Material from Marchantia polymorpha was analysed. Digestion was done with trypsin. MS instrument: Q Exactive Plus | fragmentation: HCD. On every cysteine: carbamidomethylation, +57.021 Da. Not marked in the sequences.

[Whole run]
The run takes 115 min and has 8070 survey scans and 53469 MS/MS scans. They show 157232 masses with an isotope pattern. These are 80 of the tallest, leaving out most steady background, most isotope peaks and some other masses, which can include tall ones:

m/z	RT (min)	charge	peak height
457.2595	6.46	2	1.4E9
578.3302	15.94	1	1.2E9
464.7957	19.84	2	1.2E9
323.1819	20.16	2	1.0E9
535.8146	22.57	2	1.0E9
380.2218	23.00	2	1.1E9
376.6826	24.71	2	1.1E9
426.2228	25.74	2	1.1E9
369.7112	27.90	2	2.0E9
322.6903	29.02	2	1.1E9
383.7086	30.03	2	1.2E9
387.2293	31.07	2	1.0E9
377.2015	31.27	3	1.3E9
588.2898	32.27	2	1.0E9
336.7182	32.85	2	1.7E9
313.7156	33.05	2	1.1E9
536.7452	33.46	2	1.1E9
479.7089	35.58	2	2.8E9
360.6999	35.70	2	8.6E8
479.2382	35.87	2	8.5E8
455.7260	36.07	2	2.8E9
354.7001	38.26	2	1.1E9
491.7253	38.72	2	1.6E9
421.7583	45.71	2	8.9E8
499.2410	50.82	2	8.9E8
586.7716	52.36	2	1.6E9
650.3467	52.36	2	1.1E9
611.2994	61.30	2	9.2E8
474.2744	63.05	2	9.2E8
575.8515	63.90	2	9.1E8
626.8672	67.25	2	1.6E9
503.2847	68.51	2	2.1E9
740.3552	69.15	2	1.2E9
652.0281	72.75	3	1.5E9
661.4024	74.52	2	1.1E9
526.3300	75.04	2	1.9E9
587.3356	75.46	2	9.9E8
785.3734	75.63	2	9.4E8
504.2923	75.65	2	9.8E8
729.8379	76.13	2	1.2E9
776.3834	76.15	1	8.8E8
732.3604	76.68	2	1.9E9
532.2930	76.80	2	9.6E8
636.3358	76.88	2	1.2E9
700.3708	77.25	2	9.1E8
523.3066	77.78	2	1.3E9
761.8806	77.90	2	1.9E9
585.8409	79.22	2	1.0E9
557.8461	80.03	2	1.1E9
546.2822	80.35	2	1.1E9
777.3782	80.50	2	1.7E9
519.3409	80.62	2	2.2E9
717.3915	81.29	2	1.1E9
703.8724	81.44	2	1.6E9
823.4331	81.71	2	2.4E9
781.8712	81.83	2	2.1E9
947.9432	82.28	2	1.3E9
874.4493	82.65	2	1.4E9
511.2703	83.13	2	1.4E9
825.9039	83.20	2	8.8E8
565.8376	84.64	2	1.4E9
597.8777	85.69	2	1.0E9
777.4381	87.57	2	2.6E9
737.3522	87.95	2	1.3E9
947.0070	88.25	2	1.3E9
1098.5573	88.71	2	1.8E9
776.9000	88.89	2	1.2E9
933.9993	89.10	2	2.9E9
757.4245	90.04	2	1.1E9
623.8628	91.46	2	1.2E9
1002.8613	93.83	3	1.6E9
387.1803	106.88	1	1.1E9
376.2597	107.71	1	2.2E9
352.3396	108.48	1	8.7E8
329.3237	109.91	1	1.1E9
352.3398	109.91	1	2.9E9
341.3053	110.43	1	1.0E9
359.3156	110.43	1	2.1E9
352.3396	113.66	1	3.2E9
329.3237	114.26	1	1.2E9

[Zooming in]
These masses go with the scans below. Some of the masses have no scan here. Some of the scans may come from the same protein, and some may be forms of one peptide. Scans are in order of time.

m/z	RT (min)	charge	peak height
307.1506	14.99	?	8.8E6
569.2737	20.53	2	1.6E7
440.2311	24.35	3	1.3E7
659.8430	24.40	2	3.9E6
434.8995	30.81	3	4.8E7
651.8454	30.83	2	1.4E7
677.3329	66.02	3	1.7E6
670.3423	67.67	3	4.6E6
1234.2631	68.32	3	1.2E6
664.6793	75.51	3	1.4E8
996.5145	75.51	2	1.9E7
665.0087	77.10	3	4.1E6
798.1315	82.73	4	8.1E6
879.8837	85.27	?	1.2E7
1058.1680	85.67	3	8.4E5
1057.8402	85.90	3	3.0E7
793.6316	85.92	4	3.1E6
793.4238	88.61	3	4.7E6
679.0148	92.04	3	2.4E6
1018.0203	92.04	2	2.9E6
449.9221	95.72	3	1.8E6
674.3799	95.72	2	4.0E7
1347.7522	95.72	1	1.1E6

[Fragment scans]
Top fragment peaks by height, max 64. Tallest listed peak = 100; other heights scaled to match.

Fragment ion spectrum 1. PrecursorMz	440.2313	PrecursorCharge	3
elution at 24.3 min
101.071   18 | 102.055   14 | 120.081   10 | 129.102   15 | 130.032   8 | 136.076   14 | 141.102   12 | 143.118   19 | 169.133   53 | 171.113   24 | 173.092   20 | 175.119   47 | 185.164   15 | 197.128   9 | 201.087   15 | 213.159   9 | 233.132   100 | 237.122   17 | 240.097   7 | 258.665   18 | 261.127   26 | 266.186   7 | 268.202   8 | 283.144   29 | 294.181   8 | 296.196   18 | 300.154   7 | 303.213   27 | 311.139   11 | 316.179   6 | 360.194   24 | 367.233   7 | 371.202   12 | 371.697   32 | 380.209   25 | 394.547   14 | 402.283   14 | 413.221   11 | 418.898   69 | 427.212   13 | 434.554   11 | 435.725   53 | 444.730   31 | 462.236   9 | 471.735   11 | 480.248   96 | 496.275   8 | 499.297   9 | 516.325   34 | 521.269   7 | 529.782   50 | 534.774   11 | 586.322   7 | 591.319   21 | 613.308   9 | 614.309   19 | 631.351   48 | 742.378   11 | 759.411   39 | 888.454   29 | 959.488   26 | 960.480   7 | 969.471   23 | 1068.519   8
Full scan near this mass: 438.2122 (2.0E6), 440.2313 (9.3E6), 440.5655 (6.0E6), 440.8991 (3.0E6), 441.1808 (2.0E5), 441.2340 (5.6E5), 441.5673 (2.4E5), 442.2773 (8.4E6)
First choice: M[+15.9949]LVAEQDNVKR
Probability: 99%
Peak identities:
mz,ion
175.119,y1
303.213,y2
402.283,y3
516.325,y4
258.665,y4^2+
631.351,y5
316.179,y5^2+
759.411,y6
380.209,y6^2+
888.454,y7
444.730,y7^2+
959.488,y8
480.248,y8^2+
529.782,y9^2+
586.322,y10^2+
261.127,b2
360.194,b3
499.297,y4-NH3
742.378,y6-NH3
371.202,y6-H2O^2+
371.697,y6-NH3^2+
435.725,y7-H2O^2+
471.735,y8-NH3^2+
521.269,y9-NH3^2+
197.128,b2-CH4SO
296.196,b3-CH4SO
367.233,b4-CH4SO
413.221,b4-H2O
496.275,b5-CH4SO
233.132,a2
418.898,precursor-CH4SO^3+
434.554,precursor-NH3^3+
143.118,internal VA-CO
171.113,internal VA
173.092,internal AE-CO
185.164,internal LV-CO
201.087,internal AE
213.159,internal LV
300.154,internal VAE
101.071,imm. Q
102.055,imm. E

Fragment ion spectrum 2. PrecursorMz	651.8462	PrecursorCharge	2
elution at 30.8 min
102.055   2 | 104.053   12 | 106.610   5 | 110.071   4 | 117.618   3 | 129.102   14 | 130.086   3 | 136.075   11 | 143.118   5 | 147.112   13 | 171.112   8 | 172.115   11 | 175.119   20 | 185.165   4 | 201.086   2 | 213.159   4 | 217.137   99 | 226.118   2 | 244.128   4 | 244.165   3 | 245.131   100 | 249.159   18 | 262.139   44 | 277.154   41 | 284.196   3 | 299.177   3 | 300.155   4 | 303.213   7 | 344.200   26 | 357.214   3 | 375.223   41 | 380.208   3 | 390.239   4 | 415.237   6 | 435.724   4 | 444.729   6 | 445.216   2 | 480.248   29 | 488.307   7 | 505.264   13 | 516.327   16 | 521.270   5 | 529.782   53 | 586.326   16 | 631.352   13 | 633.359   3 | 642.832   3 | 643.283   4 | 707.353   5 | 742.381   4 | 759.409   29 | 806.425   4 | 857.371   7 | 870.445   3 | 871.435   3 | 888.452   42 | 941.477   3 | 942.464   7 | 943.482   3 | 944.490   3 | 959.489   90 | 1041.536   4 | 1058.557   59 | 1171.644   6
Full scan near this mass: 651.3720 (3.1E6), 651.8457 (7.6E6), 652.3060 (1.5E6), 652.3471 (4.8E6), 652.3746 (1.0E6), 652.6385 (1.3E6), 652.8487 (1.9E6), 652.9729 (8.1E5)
Against scan 1, the neutral mass is about 15.99 Da lighter. The peaks in common include that scan's y6, y6^2+, y7, y7^2+, y8, y8^2+, y9^2+ and y10^2+. Shifted by that mass: that scan's b2 to 245.131, b3 to 344.200.
First choice: MLVAEQDNVKR
Probability: 99%
Peak identities:
mz,ion
175.119,y1
303.213,y2
516.327,y4
631.352,y5
759.409,y6
380.208,y6^2+
888.452,y7
444.729,y7^2+
959.489,y8
480.248,y8^2+
1058.557,y9
529.782,y9^2+
1171.644,y10
586.326,y10^2+
245.131,b2
344.200,b3
415.237,b4
742.381,y6-NH3
870.445,y7-H2O
435.724,y7-H2O^2+
941.477,y8-H2O
942.464,y8-NH3
1041.536,y9-NH3
521.270,y9-NH3^2+
217.137,a2
143.118,internal VA-CO
171.112,internal VA
185.165,internal LV-CO
201.086,internal AE
213.159,internal LV
284.196,internal LVA
300.155,internal VAE
102.055,imm. E
104.053,imm. M

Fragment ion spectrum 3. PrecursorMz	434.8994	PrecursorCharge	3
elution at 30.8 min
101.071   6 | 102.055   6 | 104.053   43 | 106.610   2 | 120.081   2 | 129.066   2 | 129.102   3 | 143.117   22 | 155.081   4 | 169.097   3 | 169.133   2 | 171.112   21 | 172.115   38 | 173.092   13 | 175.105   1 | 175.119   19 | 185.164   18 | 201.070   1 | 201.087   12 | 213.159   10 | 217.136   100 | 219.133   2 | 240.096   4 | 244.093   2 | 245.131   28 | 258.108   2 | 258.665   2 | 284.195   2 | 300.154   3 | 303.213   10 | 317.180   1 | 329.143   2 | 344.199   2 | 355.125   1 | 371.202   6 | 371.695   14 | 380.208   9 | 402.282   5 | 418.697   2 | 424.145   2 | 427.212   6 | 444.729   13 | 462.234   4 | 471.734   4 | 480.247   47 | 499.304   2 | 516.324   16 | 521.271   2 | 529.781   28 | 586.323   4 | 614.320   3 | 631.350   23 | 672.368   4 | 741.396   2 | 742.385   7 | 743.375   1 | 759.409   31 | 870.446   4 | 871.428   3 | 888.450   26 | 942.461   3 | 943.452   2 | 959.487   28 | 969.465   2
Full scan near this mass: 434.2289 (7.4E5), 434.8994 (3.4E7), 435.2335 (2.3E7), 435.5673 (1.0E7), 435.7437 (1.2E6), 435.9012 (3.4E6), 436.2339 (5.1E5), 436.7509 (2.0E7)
Same neutral mass as scan 2, at another charge and at about the same time. Recurring here: that scan's y6, y6^2+, y7, y7^2+, y8, y8^2+, y9^2+ and y10^2+.
First choice: MLVAEQDNVKR
Probability: 99%
Peak identities:
mz,ion
175.119,y1
303.213,y2
402.282,y3
516.324,y4
258.665,y4^2+
631.350,y5
759.409,y6
380.208,y6^2+
888.450,y7
444.729,y7^2+
959.487,y8
480.247,y8^2+
529.781,y9^2+
586.323,y10^2+
245.131,b2
344.199,b3
614.320,y5-NH3
741.396,y6-H2O
742.385,y6-NH3
371.202,y6-H2O^2+
371.695,y6-NH3^2+
870.446,y7-H2O
871.428,y7-NH3
942.461,y8-NH3
471.734,y8-NH3^2+
521.271,y9-NH3^2+
217.136,a2
143.117,internal VA-CO
171.112,internal VA
173.092,internal AE-CO
185.164,internal LV-CO
201.087,internal AE
213.159,internal LV
240.096,internal EQ-H2O
244.093,internal QD
258.108,internal EQ
284.195,internal LVA
300.154,internal VAE
329.143,internal AEQ
101.071,imm. Q
102.055,imm. E
104.053,imm. M

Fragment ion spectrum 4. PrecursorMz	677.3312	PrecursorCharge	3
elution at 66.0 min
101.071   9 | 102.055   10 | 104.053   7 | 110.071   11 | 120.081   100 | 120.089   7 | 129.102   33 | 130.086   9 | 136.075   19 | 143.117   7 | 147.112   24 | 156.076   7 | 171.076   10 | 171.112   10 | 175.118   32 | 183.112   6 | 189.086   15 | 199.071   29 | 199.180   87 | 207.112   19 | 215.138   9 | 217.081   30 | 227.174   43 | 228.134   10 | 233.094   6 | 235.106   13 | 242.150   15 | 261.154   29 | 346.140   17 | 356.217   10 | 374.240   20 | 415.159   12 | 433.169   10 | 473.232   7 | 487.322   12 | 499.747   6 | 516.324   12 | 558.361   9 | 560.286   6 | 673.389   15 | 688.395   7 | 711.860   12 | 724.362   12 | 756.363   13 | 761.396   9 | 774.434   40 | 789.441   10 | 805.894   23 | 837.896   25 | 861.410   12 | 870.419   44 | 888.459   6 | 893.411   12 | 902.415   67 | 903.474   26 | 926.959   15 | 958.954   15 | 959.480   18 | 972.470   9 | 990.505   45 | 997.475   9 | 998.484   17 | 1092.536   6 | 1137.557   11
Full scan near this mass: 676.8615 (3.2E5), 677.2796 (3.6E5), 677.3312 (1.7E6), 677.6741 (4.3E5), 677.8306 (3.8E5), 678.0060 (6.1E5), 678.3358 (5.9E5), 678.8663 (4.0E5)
First choice: no reliable match

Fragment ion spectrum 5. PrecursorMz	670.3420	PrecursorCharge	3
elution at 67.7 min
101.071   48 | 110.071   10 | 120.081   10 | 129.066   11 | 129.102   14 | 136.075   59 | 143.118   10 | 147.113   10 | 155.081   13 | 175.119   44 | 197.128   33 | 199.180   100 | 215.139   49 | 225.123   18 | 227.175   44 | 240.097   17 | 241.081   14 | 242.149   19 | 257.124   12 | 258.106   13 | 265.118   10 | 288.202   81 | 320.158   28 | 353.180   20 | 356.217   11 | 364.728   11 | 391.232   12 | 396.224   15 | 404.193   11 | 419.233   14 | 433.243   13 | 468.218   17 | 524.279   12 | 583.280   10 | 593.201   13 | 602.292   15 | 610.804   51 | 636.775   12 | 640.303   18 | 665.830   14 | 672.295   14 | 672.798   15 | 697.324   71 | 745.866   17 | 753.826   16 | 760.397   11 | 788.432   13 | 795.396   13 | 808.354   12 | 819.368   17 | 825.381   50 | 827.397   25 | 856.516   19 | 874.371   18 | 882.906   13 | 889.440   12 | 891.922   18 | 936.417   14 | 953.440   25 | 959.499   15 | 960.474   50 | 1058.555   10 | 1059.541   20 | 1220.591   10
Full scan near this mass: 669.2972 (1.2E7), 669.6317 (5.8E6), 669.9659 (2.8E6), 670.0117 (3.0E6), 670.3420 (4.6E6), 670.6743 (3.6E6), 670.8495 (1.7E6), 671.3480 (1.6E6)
First choice: LLEYGNM[+15.9949]LVAEQDN[+0.9840]VKR
Probability: 60%
Runners-up: LLEYGNM[+15.9949]LVAEQ[+0.9840]DNVKR (confidence 30%); none of these (confidence 10%)
The fragments leave the site open.
Peak identities for the first candidate:
mz,ion
175.119,y1
760.397,y6
889.440,y7
960.474,y8
1059.541,y9
745.866,y13^2+
827.397,y14^2+
891.922,y15^2+
227.175,b2
356.217,b3
795.396,y14-CH4SO^2+
882.906,y15-H2O^2+
819.368,b7-H2O
199.180,a2
101.071,imm. Q
136.075,imm. Y
Apparently also in the isolation window: VGYVLQQPGIQQGGSASYR/3 at m/z 670.01, with b3 320.158, y5 583.280, y6 640.303, y7 697.324, b7 788.432, y8 825.381, y9 953.440

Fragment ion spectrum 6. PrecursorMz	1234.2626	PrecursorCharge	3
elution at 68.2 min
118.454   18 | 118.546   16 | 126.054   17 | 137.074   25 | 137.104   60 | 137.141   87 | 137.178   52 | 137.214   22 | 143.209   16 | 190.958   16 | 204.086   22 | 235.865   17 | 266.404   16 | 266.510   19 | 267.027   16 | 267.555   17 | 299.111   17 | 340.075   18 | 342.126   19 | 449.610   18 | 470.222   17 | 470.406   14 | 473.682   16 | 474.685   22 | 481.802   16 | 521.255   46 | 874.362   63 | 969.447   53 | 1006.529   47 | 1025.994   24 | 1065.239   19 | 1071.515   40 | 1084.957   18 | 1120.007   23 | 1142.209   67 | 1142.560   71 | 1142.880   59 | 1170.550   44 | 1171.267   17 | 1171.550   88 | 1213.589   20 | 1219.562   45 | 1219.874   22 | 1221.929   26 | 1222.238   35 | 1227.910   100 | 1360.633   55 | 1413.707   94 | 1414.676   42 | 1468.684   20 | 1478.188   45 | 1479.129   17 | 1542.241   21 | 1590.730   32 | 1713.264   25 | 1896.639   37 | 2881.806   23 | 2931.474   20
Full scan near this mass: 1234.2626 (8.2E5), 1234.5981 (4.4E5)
First choice: TSSPDEKEPEVIRPQEDITSTPAGEEIKDEASSK selected as M+1
Probability: 60%
Runners-up: none of these (confidence 40%)
Peak identities:
mz,ion
521.255,y5
1360.633,y13
1413.707,y26^2+
1478.188,y27^2+
1542.241,y28^2+
1142.209,y31^3+
874.362,b8
969.447,b17^2+
1025.994,b18^2+
1120.007,b20^2+
1170.550,b21^2+
1468.684,b27^2+
1227.910,precursor-H2O^3+
342.126,internal PDE
470.222,internal PDEK

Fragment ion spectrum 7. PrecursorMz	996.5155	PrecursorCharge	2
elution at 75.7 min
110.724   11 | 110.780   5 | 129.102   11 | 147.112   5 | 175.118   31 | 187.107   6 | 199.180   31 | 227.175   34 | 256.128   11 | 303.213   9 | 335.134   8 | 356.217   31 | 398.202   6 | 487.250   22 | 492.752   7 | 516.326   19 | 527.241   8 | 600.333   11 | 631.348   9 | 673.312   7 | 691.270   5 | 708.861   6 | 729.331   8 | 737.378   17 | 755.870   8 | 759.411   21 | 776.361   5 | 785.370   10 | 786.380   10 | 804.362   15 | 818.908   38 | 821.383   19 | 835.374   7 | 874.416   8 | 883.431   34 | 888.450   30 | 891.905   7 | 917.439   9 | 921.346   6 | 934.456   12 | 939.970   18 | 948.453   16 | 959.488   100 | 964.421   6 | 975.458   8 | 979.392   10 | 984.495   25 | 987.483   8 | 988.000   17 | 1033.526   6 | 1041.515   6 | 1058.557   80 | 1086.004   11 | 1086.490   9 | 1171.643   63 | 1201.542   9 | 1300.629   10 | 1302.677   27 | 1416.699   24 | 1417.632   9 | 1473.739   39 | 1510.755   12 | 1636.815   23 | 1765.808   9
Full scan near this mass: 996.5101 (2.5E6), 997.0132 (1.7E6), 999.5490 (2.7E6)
Compared with scan 2, this peptide measures about 689.34 Da heavier. The peaks in common include that scan's y2, y4, y5, y6, y7, y8, y9 and y10. Moved by the same mass: scan 2's b2 to 934.456 (b8 here), b3 to 1033.526 (b9 here).
First choice: LLEYGNMLVAEQDNVKR
Probability: 99%
Peak identities:
mz,ion
175.118,y1
303.213,y2
516.326,y4
631.348,y5
759.411,y6
888.450,y7
959.488,y8
1058.557,y9
1171.643,y10
1302.677,y11
1416.699,y12
708.861,y12^2+
1473.739,y13
737.378,y13^2+
1636.815,y14
818.908,y14^2+
883.431,y15^2+
939.970,y16^2+
227.175,b2
356.217,b3
821.383,b7
934.456,b8
1033.526,b9
1041.515,y9-NH3
874.416,y15-H2O^2+
673.312,b6-NH3
804.362,b7-NH3
917.439,b8-NH3
199.180,a2
988.000,precursor-NH3^2+
335.134,internal YGN

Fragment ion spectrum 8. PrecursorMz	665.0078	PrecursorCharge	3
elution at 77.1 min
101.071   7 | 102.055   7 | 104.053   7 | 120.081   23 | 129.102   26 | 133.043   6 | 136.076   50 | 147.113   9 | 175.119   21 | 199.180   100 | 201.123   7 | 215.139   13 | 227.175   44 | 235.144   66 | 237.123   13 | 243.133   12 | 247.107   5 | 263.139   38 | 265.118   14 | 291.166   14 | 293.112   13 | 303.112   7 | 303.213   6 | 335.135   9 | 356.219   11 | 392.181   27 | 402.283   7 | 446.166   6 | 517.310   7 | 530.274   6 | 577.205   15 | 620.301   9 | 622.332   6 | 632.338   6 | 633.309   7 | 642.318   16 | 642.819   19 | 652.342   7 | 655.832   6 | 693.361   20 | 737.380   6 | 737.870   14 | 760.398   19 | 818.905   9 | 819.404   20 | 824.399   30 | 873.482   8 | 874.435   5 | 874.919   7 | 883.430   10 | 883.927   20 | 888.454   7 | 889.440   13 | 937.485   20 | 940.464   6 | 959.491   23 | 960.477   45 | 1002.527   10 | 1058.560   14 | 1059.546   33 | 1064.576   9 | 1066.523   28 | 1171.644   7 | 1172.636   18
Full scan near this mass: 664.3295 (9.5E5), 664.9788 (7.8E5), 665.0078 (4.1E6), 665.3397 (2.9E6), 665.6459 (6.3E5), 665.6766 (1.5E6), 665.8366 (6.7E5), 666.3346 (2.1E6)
Against scan 7, the neutral mass is about 0.99 Da heavier. The peaks in common include that scan's b2, b3, y1 and y2. Moved by the same mass: that scan's y4 to 517.310, y5 to 632.338, y6 to 760.398, y7 to 889.440, y8 to 960.477.
First choice: LLEYGNMLVAEQDN[+0.9840]VKR
Probability: 99%
Peak identities:
mz,ion
175.119,y1
303.213,y2
402.283,y3
517.310,y4
632.338,y5
760.398,y6
889.440,y7
960.477,y8
1059.546,y9
530.274,y9^2+
1172.636,y10
652.342,y11^2+
737.870,y13^2+
819.404,y14^2+
883.927,y15^2+
940.464,y16^2+
227.175,b2
356.219,b3
874.919,y15-H2O^2+
199.180,a2
215.139,internal LE-CO
243.133,internal LE
265.118,internal EY-CO
293.112,internal EY
303.112,internal GNM
335.135,internal YGN
101.071,imm. Q
102.055,imm. E
104.053,imm. M
136.076,imm. Y

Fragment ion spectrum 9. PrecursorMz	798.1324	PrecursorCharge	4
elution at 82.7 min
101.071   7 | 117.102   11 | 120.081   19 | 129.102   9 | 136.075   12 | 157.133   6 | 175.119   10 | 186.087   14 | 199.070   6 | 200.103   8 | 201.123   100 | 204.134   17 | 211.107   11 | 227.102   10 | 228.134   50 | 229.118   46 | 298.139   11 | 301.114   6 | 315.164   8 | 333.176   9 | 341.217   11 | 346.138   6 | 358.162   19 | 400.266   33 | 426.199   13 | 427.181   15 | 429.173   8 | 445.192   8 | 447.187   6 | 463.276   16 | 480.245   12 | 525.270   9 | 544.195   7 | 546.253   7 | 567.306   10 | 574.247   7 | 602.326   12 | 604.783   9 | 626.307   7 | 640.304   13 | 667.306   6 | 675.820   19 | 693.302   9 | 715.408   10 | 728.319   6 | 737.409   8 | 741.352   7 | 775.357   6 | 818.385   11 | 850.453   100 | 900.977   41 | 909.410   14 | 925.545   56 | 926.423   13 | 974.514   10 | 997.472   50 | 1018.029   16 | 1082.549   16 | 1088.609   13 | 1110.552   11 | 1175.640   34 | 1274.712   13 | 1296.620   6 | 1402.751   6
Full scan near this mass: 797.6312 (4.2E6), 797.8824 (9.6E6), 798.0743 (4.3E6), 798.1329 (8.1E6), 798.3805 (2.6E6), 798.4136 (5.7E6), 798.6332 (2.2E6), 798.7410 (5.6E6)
First choice: VQLADKYM[+15.9949]NEAALGDANADAIAQGNFFEGK selected as M+2
Probability: 90%
Peak identities:
mz,ion
204.134,y2
333.176,y3
480.245,y4
741.352,y6
997.472,y9
1110.552,y10
1296.620,y12
228.134,b2
341.217,b3
604.783,b10^2+
640.304,b11^2+
675.820,b12^2+
818.385,b15^2+
129.102,y1-H2O
315.164,y3-H2O
909.410,y8-NH3
211.107,b2-NH3
667.306,b12-NH3^2+
301.114,internal DAN
101.071,imm. Q
120.081,imm. F
136.075,imm. Y

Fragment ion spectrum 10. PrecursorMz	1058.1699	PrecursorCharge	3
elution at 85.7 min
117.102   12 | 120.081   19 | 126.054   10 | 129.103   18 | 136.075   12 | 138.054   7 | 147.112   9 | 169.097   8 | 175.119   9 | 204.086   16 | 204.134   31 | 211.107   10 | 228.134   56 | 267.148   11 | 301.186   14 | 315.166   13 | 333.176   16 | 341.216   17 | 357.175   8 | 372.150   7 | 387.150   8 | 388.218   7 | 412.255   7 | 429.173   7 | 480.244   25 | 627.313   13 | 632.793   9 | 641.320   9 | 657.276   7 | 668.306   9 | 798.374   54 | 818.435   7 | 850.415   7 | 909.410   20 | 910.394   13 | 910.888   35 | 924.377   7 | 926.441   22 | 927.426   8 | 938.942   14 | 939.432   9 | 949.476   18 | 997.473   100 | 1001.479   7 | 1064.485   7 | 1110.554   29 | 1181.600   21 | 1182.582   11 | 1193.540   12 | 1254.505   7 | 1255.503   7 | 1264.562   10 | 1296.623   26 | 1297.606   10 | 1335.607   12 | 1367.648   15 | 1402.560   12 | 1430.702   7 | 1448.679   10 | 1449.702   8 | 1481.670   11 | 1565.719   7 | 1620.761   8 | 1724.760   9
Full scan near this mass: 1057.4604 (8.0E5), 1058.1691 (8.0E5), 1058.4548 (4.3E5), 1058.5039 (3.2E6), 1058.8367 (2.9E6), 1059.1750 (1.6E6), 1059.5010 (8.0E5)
First choice: VQLADKYMN[+0.9840]EAALGDANADAIAQGNFFEGK
Probability: 95%
Peak identities:
mz,ion
147.112,y1
204.134,y2
333.176,y3
480.244,y4
627.313,y5
798.374,y7
926.441,y8
997.473,y9
1110.554,y10
1181.600,y11
1296.623,y12
1367.648,y13
1724.760,y17
228.134,b2
341.216,b3
412.255,b4
818.435,b7
949.476,b8
1193.540,b10
632.793,b11^2+
1335.607,b12
668.306,b12^2+
1620.761,b15
938.942,b18^2+
129.103,y1-H2O
315.166,y3-H2O
909.410,y8-NH3
211.107,b2-NH3
1430.702,b13-H2O
357.175,internal ALGD
372.150,internal DANA
387.150,internal N[+0.9840]EAA
120.081,imm. F
136.075,imm. Y

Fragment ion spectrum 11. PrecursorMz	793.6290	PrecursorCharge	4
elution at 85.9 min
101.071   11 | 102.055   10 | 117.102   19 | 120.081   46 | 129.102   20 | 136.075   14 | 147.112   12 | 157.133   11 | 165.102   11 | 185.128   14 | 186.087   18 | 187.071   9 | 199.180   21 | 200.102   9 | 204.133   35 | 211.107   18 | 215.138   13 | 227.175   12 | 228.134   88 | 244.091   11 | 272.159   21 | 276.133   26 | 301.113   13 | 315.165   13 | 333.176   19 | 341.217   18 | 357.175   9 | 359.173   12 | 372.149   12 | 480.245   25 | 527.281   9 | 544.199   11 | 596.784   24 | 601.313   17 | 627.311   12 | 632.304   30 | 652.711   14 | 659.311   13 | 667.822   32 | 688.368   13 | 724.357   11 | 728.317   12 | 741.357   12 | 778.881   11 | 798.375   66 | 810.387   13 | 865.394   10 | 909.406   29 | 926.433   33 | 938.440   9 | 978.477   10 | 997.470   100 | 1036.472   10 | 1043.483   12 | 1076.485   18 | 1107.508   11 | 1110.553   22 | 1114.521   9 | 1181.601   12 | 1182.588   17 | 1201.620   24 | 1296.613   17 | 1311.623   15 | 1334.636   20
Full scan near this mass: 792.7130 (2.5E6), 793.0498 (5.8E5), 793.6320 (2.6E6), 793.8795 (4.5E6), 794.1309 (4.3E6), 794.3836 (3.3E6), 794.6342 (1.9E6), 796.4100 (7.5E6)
Compared with scan 10, this peptide measures about 1.00 Da lighter. Shared peaks include scan 10's y4, y5, y7, y8, y9, y10, y11 and y12. Moved by the same mass, divided by the ion's charge: scan 10's b11^2+ to 632.304, b18^2+ to 938.440.
First choice: VQLADKYMNEAALGDANADAIAQGNFFEGK
Probability: 99%
Peak identities:
mz,ion
147.112,y1
204.133,y2
333.176,y3
480.245,y4
627.311,y5
741.357,y6
798.375,y7
926.433,y8
997.470,y9
1110.553,y10
1181.601,y11
1296.613,y12
228.134,b2
341.217,b3
527.281,b5
596.784,b10^2+
632.304,b11^2+
1334.636,b12
667.822,b12^2+
724.357,b13^2+
810.387,b15^2+
938.440,b18^2+
129.102,y1-H2O
315.165,y3-H2O
909.406,y8-NH3
211.107,b2-NH3
659.311,b12-NH3^2+
157.133,internal LA-CO
185.128,internal LA
186.087,internal AN
187.071,internal AD
200.102,internal AQ
244.091,internal NE
301.113,internal DAN
357.175,internal ALGD
372.149,internal DANA
101.071,imm. Q
102.055,imm. E
120.081,imm. F
136.075,imm. Y

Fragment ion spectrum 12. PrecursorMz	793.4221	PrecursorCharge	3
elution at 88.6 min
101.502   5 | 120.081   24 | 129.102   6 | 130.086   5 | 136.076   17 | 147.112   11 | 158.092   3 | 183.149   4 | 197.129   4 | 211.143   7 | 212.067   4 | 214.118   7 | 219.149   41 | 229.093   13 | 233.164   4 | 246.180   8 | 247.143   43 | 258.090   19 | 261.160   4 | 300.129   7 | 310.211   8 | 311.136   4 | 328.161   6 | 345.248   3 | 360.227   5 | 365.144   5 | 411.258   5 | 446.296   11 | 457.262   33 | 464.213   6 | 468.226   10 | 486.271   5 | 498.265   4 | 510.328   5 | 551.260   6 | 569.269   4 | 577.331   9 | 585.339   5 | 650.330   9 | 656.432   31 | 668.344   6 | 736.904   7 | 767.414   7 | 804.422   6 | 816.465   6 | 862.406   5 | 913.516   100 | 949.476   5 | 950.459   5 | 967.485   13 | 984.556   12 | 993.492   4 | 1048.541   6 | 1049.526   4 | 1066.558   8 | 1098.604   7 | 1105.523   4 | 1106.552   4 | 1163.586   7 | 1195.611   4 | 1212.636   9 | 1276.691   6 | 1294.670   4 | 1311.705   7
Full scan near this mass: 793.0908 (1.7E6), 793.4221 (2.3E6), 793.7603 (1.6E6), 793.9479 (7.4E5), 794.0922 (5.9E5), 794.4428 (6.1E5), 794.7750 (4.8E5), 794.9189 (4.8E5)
First choice: VFLGSVSNYVVNNAPCPITVVK selected as M+1
Probability: 99%
Peak identities:
mz,ion
147.112,y1
246.180,y2
345.248,y3
446.296,y4
656.432,y6
816.465,y7
913.516,y8
457.262,y8^2+
984.556,y9
1098.604,y10
1212.636,y11
1311.705,y12
247.143,b2
360.227,b3
804.422,b8
967.485,b9
1066.558,b10
129.102,y1-H2O
130.086,y1-NH3
1195.611,y11-NH3
1294.670,y12-NH3
486.271,b5-H2O
585.339,b6-H2O
949.476,b9-H2O
950.459,b9-NH3
1048.541,b10-H2O
1049.526,b10-NH3
219.149,a2
183.149,internal PI-CO
211.143,internal PI
214.118,internal VN
229.093,internal NN
233.164,internal FL-CO
258.090,internal PC
261.160,internal FL
300.129,internal NNA
328.161,internal VNN
365.144,internal SNY
411.258,internal PITV
464.213,internal VSNY
468.226,internal PCPI
510.328,internal PITVV
668.344,internal PCPITV
120.081,imm. F
136.076,imm. Y

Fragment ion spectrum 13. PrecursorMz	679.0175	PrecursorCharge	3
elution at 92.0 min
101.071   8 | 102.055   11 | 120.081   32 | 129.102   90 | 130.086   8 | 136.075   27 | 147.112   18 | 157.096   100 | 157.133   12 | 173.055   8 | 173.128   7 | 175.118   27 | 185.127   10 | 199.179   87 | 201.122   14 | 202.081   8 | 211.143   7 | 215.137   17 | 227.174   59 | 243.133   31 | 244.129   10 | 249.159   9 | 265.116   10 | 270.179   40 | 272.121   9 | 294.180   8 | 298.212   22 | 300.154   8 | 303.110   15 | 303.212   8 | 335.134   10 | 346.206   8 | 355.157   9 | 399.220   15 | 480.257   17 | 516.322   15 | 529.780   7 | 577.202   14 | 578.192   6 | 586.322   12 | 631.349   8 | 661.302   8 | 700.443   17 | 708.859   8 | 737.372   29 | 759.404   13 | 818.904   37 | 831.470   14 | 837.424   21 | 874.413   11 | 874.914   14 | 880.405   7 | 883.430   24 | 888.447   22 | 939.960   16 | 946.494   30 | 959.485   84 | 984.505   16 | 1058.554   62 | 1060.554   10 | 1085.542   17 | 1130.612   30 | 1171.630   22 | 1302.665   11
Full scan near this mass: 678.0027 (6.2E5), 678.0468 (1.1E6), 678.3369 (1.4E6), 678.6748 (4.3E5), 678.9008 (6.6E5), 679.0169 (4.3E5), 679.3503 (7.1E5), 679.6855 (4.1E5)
Against scan 7, the neutral mass is about 43.01 Da heavier. The peaks in common include that scan's y9, y10, y11, y12^2+, y13^2+, y14^2+, y15^2+ and y16^2+. Shifted by that mass: that scan's b3 to 399.220.
First choice: [+43.0058]-LLEYGNMLVAEQDNVKR
Probability: 85%
Runners-up: none of these (confidence 15%)
Peak identities:
mz,ion
175.118,y1
303.212,y2
516.322,y4
631.349,y5
759.404,y6
888.447,y7
959.485,y8
1058.554,y9
529.780,y9^2+
1171.630,y10
586.322,y10^2+
1302.665,y11
708.859,y12^2+
737.372,y13^2+
818.904,y14^2+
883.430,y15^2+
939.960,y16^2+
157.096,b1
270.179,b2
399.220,b3
874.413,y15-H2O^2+
874.914,y15-NH3^2+
129.102,a1
215.137,internal LE-CO
243.133,internal LE
300.154,internal VAE
303.110,internal GNM
335.134,internal YGN
101.071,imm. Q
102.055,imm. E
136.075,imm. Y

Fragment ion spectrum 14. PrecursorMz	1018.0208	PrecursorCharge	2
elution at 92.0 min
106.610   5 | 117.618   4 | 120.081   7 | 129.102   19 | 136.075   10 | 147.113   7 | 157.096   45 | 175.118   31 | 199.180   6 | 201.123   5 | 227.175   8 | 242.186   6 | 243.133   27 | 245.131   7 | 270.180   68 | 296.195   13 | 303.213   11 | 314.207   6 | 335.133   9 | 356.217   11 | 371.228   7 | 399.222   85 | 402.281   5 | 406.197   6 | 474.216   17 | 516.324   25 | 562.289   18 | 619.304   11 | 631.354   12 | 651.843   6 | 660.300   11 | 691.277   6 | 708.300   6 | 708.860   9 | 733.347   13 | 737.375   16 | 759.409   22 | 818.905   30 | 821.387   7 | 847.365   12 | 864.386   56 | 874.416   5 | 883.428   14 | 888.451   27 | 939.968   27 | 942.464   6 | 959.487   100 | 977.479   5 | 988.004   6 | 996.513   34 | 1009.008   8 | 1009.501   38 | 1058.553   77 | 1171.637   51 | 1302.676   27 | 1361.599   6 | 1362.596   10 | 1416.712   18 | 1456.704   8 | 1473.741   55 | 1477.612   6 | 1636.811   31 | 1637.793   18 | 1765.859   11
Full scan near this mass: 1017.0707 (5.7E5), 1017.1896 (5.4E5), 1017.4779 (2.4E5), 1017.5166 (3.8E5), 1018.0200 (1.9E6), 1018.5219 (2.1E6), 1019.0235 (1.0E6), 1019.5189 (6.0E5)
The same neutral mass as scan 13, in a different charge state and at about the same time. Shared peaks include scan 13's y9, y10, y11, y12^2+, y13^2+, y14^2+, y15^2+ and y16^2+.
First choice: [+43.0058]-LLEYGNMLVAEQDNVKR
Probability: 90%
Peak identities:
mz,ion
175.118,y1
303.213,y2
402.281,y3
516.324,y4
631.354,y5
759.409,y6
888.451,y7
959.487,y8
1058.553,y9
1171.637,y10
1302.676,y11
651.843,y11^2+
1416.712,y12
708.860,y12^2+
1473.741,y13
737.375,y13^2+
1636.811,y14
818.905,y14^2+
1765.859,y15
883.428,y15^2+
939.968,y16^2+
157.096,b1
270.180,b2
399.222,b3
562.289,b4
619.304,b5
733.347,b6
864.386,b7
977.479,b8
942.464,y8-NH3
1456.704,y13-NH3
874.416,y15-H2O^2+
847.365,b7-NH3
129.102,a1
242.186,a2
371.228,a3
1009.008,precursor-H2O^2+
1009.501,precursor-NH3^2+
243.133,internal LE
245.131,internal ML
335.133,internal YGN
406.197,internal LEY
136.075,imm. Y

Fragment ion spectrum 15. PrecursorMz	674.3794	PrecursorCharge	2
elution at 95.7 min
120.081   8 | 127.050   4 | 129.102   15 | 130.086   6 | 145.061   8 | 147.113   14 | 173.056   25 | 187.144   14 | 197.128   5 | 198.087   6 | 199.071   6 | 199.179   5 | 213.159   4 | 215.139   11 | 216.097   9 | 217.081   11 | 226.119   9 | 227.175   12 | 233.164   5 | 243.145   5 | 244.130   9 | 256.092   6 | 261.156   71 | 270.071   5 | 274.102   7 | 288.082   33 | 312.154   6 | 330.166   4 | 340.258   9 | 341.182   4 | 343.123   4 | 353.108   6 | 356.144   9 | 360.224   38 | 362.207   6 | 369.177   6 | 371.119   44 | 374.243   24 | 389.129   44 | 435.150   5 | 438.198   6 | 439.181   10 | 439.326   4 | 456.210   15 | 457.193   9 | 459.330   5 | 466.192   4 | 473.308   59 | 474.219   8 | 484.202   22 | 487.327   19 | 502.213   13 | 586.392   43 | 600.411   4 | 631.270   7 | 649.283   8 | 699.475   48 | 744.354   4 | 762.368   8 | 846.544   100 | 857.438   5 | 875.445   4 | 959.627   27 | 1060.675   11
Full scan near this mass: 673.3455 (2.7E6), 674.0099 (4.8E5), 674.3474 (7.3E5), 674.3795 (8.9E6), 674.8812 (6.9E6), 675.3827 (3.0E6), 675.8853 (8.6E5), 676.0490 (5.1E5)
First choice: DGDTLFLILVNK
Probability: 99%
Peak identities:
mz,ion
147.113,y1
261.156,y2
360.224,y3
473.308,y4
586.392,y5
699.475,y6
846.544,y7
959.627,y8
1060.675,y9
173.056,b2
288.082,b3
389.129,b4
502.213,b5
649.283,b6
762.368,b7
875.445,b8
129.102,y1-H2O
130.086,y1-NH3
243.145,y2-H2O
244.130,y2-NH3
270.071,b3-H2O
371.119,b4-H2O
484.202,b5-H2O
631.270,b6-H2O
744.354,b7-H2O
857.438,b8-H2O
145.061,a2
474.219,a5
187.144,internal TL-CO
197.128,internal TL-H2O
199.071,internal DT-H2O
199.179,internal LI-CO
213.159,internal LV
215.139,internal TL
217.081,internal DT
227.175,internal LI
256.092,internal GDT-H2O
274.102,internal GDT
312.154,internal DTL-H2O
330.166,internal DTL
340.258,internal LIL
362.207,internal TLF
374.243,internal LFL
439.326,internal LILV
487.327,internal LFLI
120.081,imm. F

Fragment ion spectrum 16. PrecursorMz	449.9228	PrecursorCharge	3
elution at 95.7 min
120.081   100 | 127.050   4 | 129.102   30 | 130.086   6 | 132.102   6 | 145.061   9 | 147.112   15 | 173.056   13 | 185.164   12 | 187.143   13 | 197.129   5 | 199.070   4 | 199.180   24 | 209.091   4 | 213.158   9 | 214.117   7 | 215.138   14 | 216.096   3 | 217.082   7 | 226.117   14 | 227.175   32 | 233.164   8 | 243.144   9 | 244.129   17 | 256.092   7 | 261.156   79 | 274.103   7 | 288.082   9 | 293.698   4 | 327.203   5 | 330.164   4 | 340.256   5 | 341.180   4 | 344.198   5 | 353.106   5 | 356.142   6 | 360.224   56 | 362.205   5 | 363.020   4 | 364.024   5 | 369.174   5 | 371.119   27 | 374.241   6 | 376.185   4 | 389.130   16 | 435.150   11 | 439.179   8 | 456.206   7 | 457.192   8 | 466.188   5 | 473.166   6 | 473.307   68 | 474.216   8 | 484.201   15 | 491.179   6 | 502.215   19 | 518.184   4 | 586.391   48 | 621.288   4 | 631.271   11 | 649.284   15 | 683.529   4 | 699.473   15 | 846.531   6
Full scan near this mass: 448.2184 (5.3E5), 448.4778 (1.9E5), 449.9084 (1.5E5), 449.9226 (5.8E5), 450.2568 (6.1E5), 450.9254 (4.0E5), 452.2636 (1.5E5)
The same neutral mass as scan 15, in a different charge state and at about the same time. Shared peaks include that scan's b5, b6, y1, y2, y3, y4, y5 and y6.
First choice: DGDTLFLILVNK
Probability: 99%
Peak identities:
mz,ion
147.112,y1
261.156,y2
360.224,y3
473.307,y4
586.391,y5
293.698,y5^2+
699.473,y6
173.056,b2
288.082,b3
389.130,b4
502.215,b5
649.284,b6
129.102,y1-H2O
130.086,y1-NH3
243.144,y2-H2O
244.129,y2-NH3
371.119,b4-H2O
484.201,b5-H2O
631.271,b6-H2O
145.061,a2
474.216,a5
621.288,a6
185.164,internal LV-CO
187.143,internal TL-CO
197.129,internal TL-H2O
199.070,internal DT-H2O
199.180,internal LI-CO
213.158,internal LV
214.117,internal VN
215.138,internal TL
217.082,internal DT
227.175,internal LI
256.092,internal GDT-H2O
274.103,internal GDT
327.203,internal LVN
330.164,internal DTL
340.256,internal LIL
344.198,internal TLF-H2O
362.205,internal TLF
374.241,internal LFL
120.081,imm. F

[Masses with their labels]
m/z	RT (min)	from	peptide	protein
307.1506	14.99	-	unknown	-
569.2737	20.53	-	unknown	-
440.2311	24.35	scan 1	M[+15.9949]LVAEQDNVKR	Ribulose bisphosphate carboxylase/oxygenase activase, chloroplastic (A0A176WIP6)
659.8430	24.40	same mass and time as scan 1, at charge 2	M[+15.9949]LVAEQDNVKR	Ribulose bisphosphate carboxylase/oxygenase activase, chloroplastic (A0A176WIP6)
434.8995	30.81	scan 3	MLVAEQDNVKR	Ribulose bisphosphate carboxylase/oxygenase activase, chloroplastic (A0A176WIP6)
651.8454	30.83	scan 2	MLVAEQDNVKR	Ribulose bisphosphate carboxylase/oxygenase activase, chloroplastic (A0A176WIP6)
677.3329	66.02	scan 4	unknown	-
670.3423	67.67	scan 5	LLEYGNM[+15.9949]LVAEQDN[+0.9840]VKR (site uncertain)	Ribulose bisphosphate carboxylase/oxygenase activase, chloroplastic (A0A176WIP6)
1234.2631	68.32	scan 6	TSSPDEKEPEVIRPQEDITSTPAGEEIKDEASSK selected as M+1 (uncertain)	a variant or close relative of Uncharacterized protein (A0A2R6WKH0), if the peptide is right
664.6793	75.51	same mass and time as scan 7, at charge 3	LLEYGNMLVAEQDNVKR	Ribulose bisphosphate carboxylase/oxygenase activase, chloroplastic (A0A176WIP6)
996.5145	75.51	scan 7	LLEYGNMLVAEQDNVKR	Ribulose bisphosphate carboxylase/oxygenase activase, chloroplastic (A0A176WIP6)
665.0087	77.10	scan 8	LLEYGNMLVAEQDN[+0.9840]VKR	Ribulose bisphosphate carboxylase/oxygenase activase, chloroplastic (A0A176WIP6)
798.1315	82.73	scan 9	VQLADKYM[+15.9949]NEAALGDANADAIAQGNFFEGK selected as M+2	Ribulose bisphosphate carboxylase/oxygenase activase, chloroplastic (A0A176WIP6)
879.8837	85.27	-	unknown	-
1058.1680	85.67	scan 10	VQLADKYMN[+0.9840]EAALGDANADAIAQGNFFEGK	Ribulose bisphosphate carboxylase/oxygenase activase, chloroplastic (A0A176WIP6)
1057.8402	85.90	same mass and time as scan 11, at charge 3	VQLADKYMNEAALGDANADAIAQGNFFEGK	Ribulose bisphosphate carboxylase/oxygenase activase, chloroplastic (A0A176WIP6)
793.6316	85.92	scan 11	VQLADKYMNEAALGDANADAIAQGNFFEGK	Ribulose bisphosphate carboxylase/oxygenase activase, chloroplastic (A0A176WIP6)
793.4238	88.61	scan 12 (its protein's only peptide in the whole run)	VFLGSVSNYVVNNAPCPITVVK selected as M+1	UspA domain-containing protein (A0A176VP92) (rests on one peptide)
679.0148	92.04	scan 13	[+43.0058]-LLEYGNMLVAEQDNVKR	Ribulose bisphosphate carboxylase/oxygenase activase, chloroplastic (A0A176WIP6)
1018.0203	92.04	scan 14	[+43.0058]-LLEYGNMLVAEQDNVKR	Ribulose bisphosphate carboxylase/oxygenase activase, chloroplastic (A0A176WIP6)
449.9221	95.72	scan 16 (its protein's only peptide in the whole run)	DGDTLFLILVNK	UspA domain-containing protein (A0A176VP92) (rests on one peptide)
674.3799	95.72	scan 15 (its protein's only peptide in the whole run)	DGDTLFLILVNK	UspA domain-containing protein (A0A176VP92) (rests on one peptide)
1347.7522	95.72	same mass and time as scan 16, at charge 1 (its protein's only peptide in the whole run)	DGDTLFLILVNK	UspA domain-containing protein (A0A176VP92) (rests on one peptide)

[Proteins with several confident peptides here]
- Scans 1, 2, 3, 5, 7, 8, 9, 10, 11, 13 and 14: 3 peptides of Ribulose bisphosphate carboxylase/oxygenase activase, chloroplastic (AXG93_3242s1460, A0A176WIP6). These scans cover residues 394-440 of its 479 residues.
- Scans 12, 15 and 16: 2 peptides of UspA domain-containing protein (AXG93_2619s1040, A0A176VP92). These scans cover residues 30-41 and 136-157 of its 164 residues.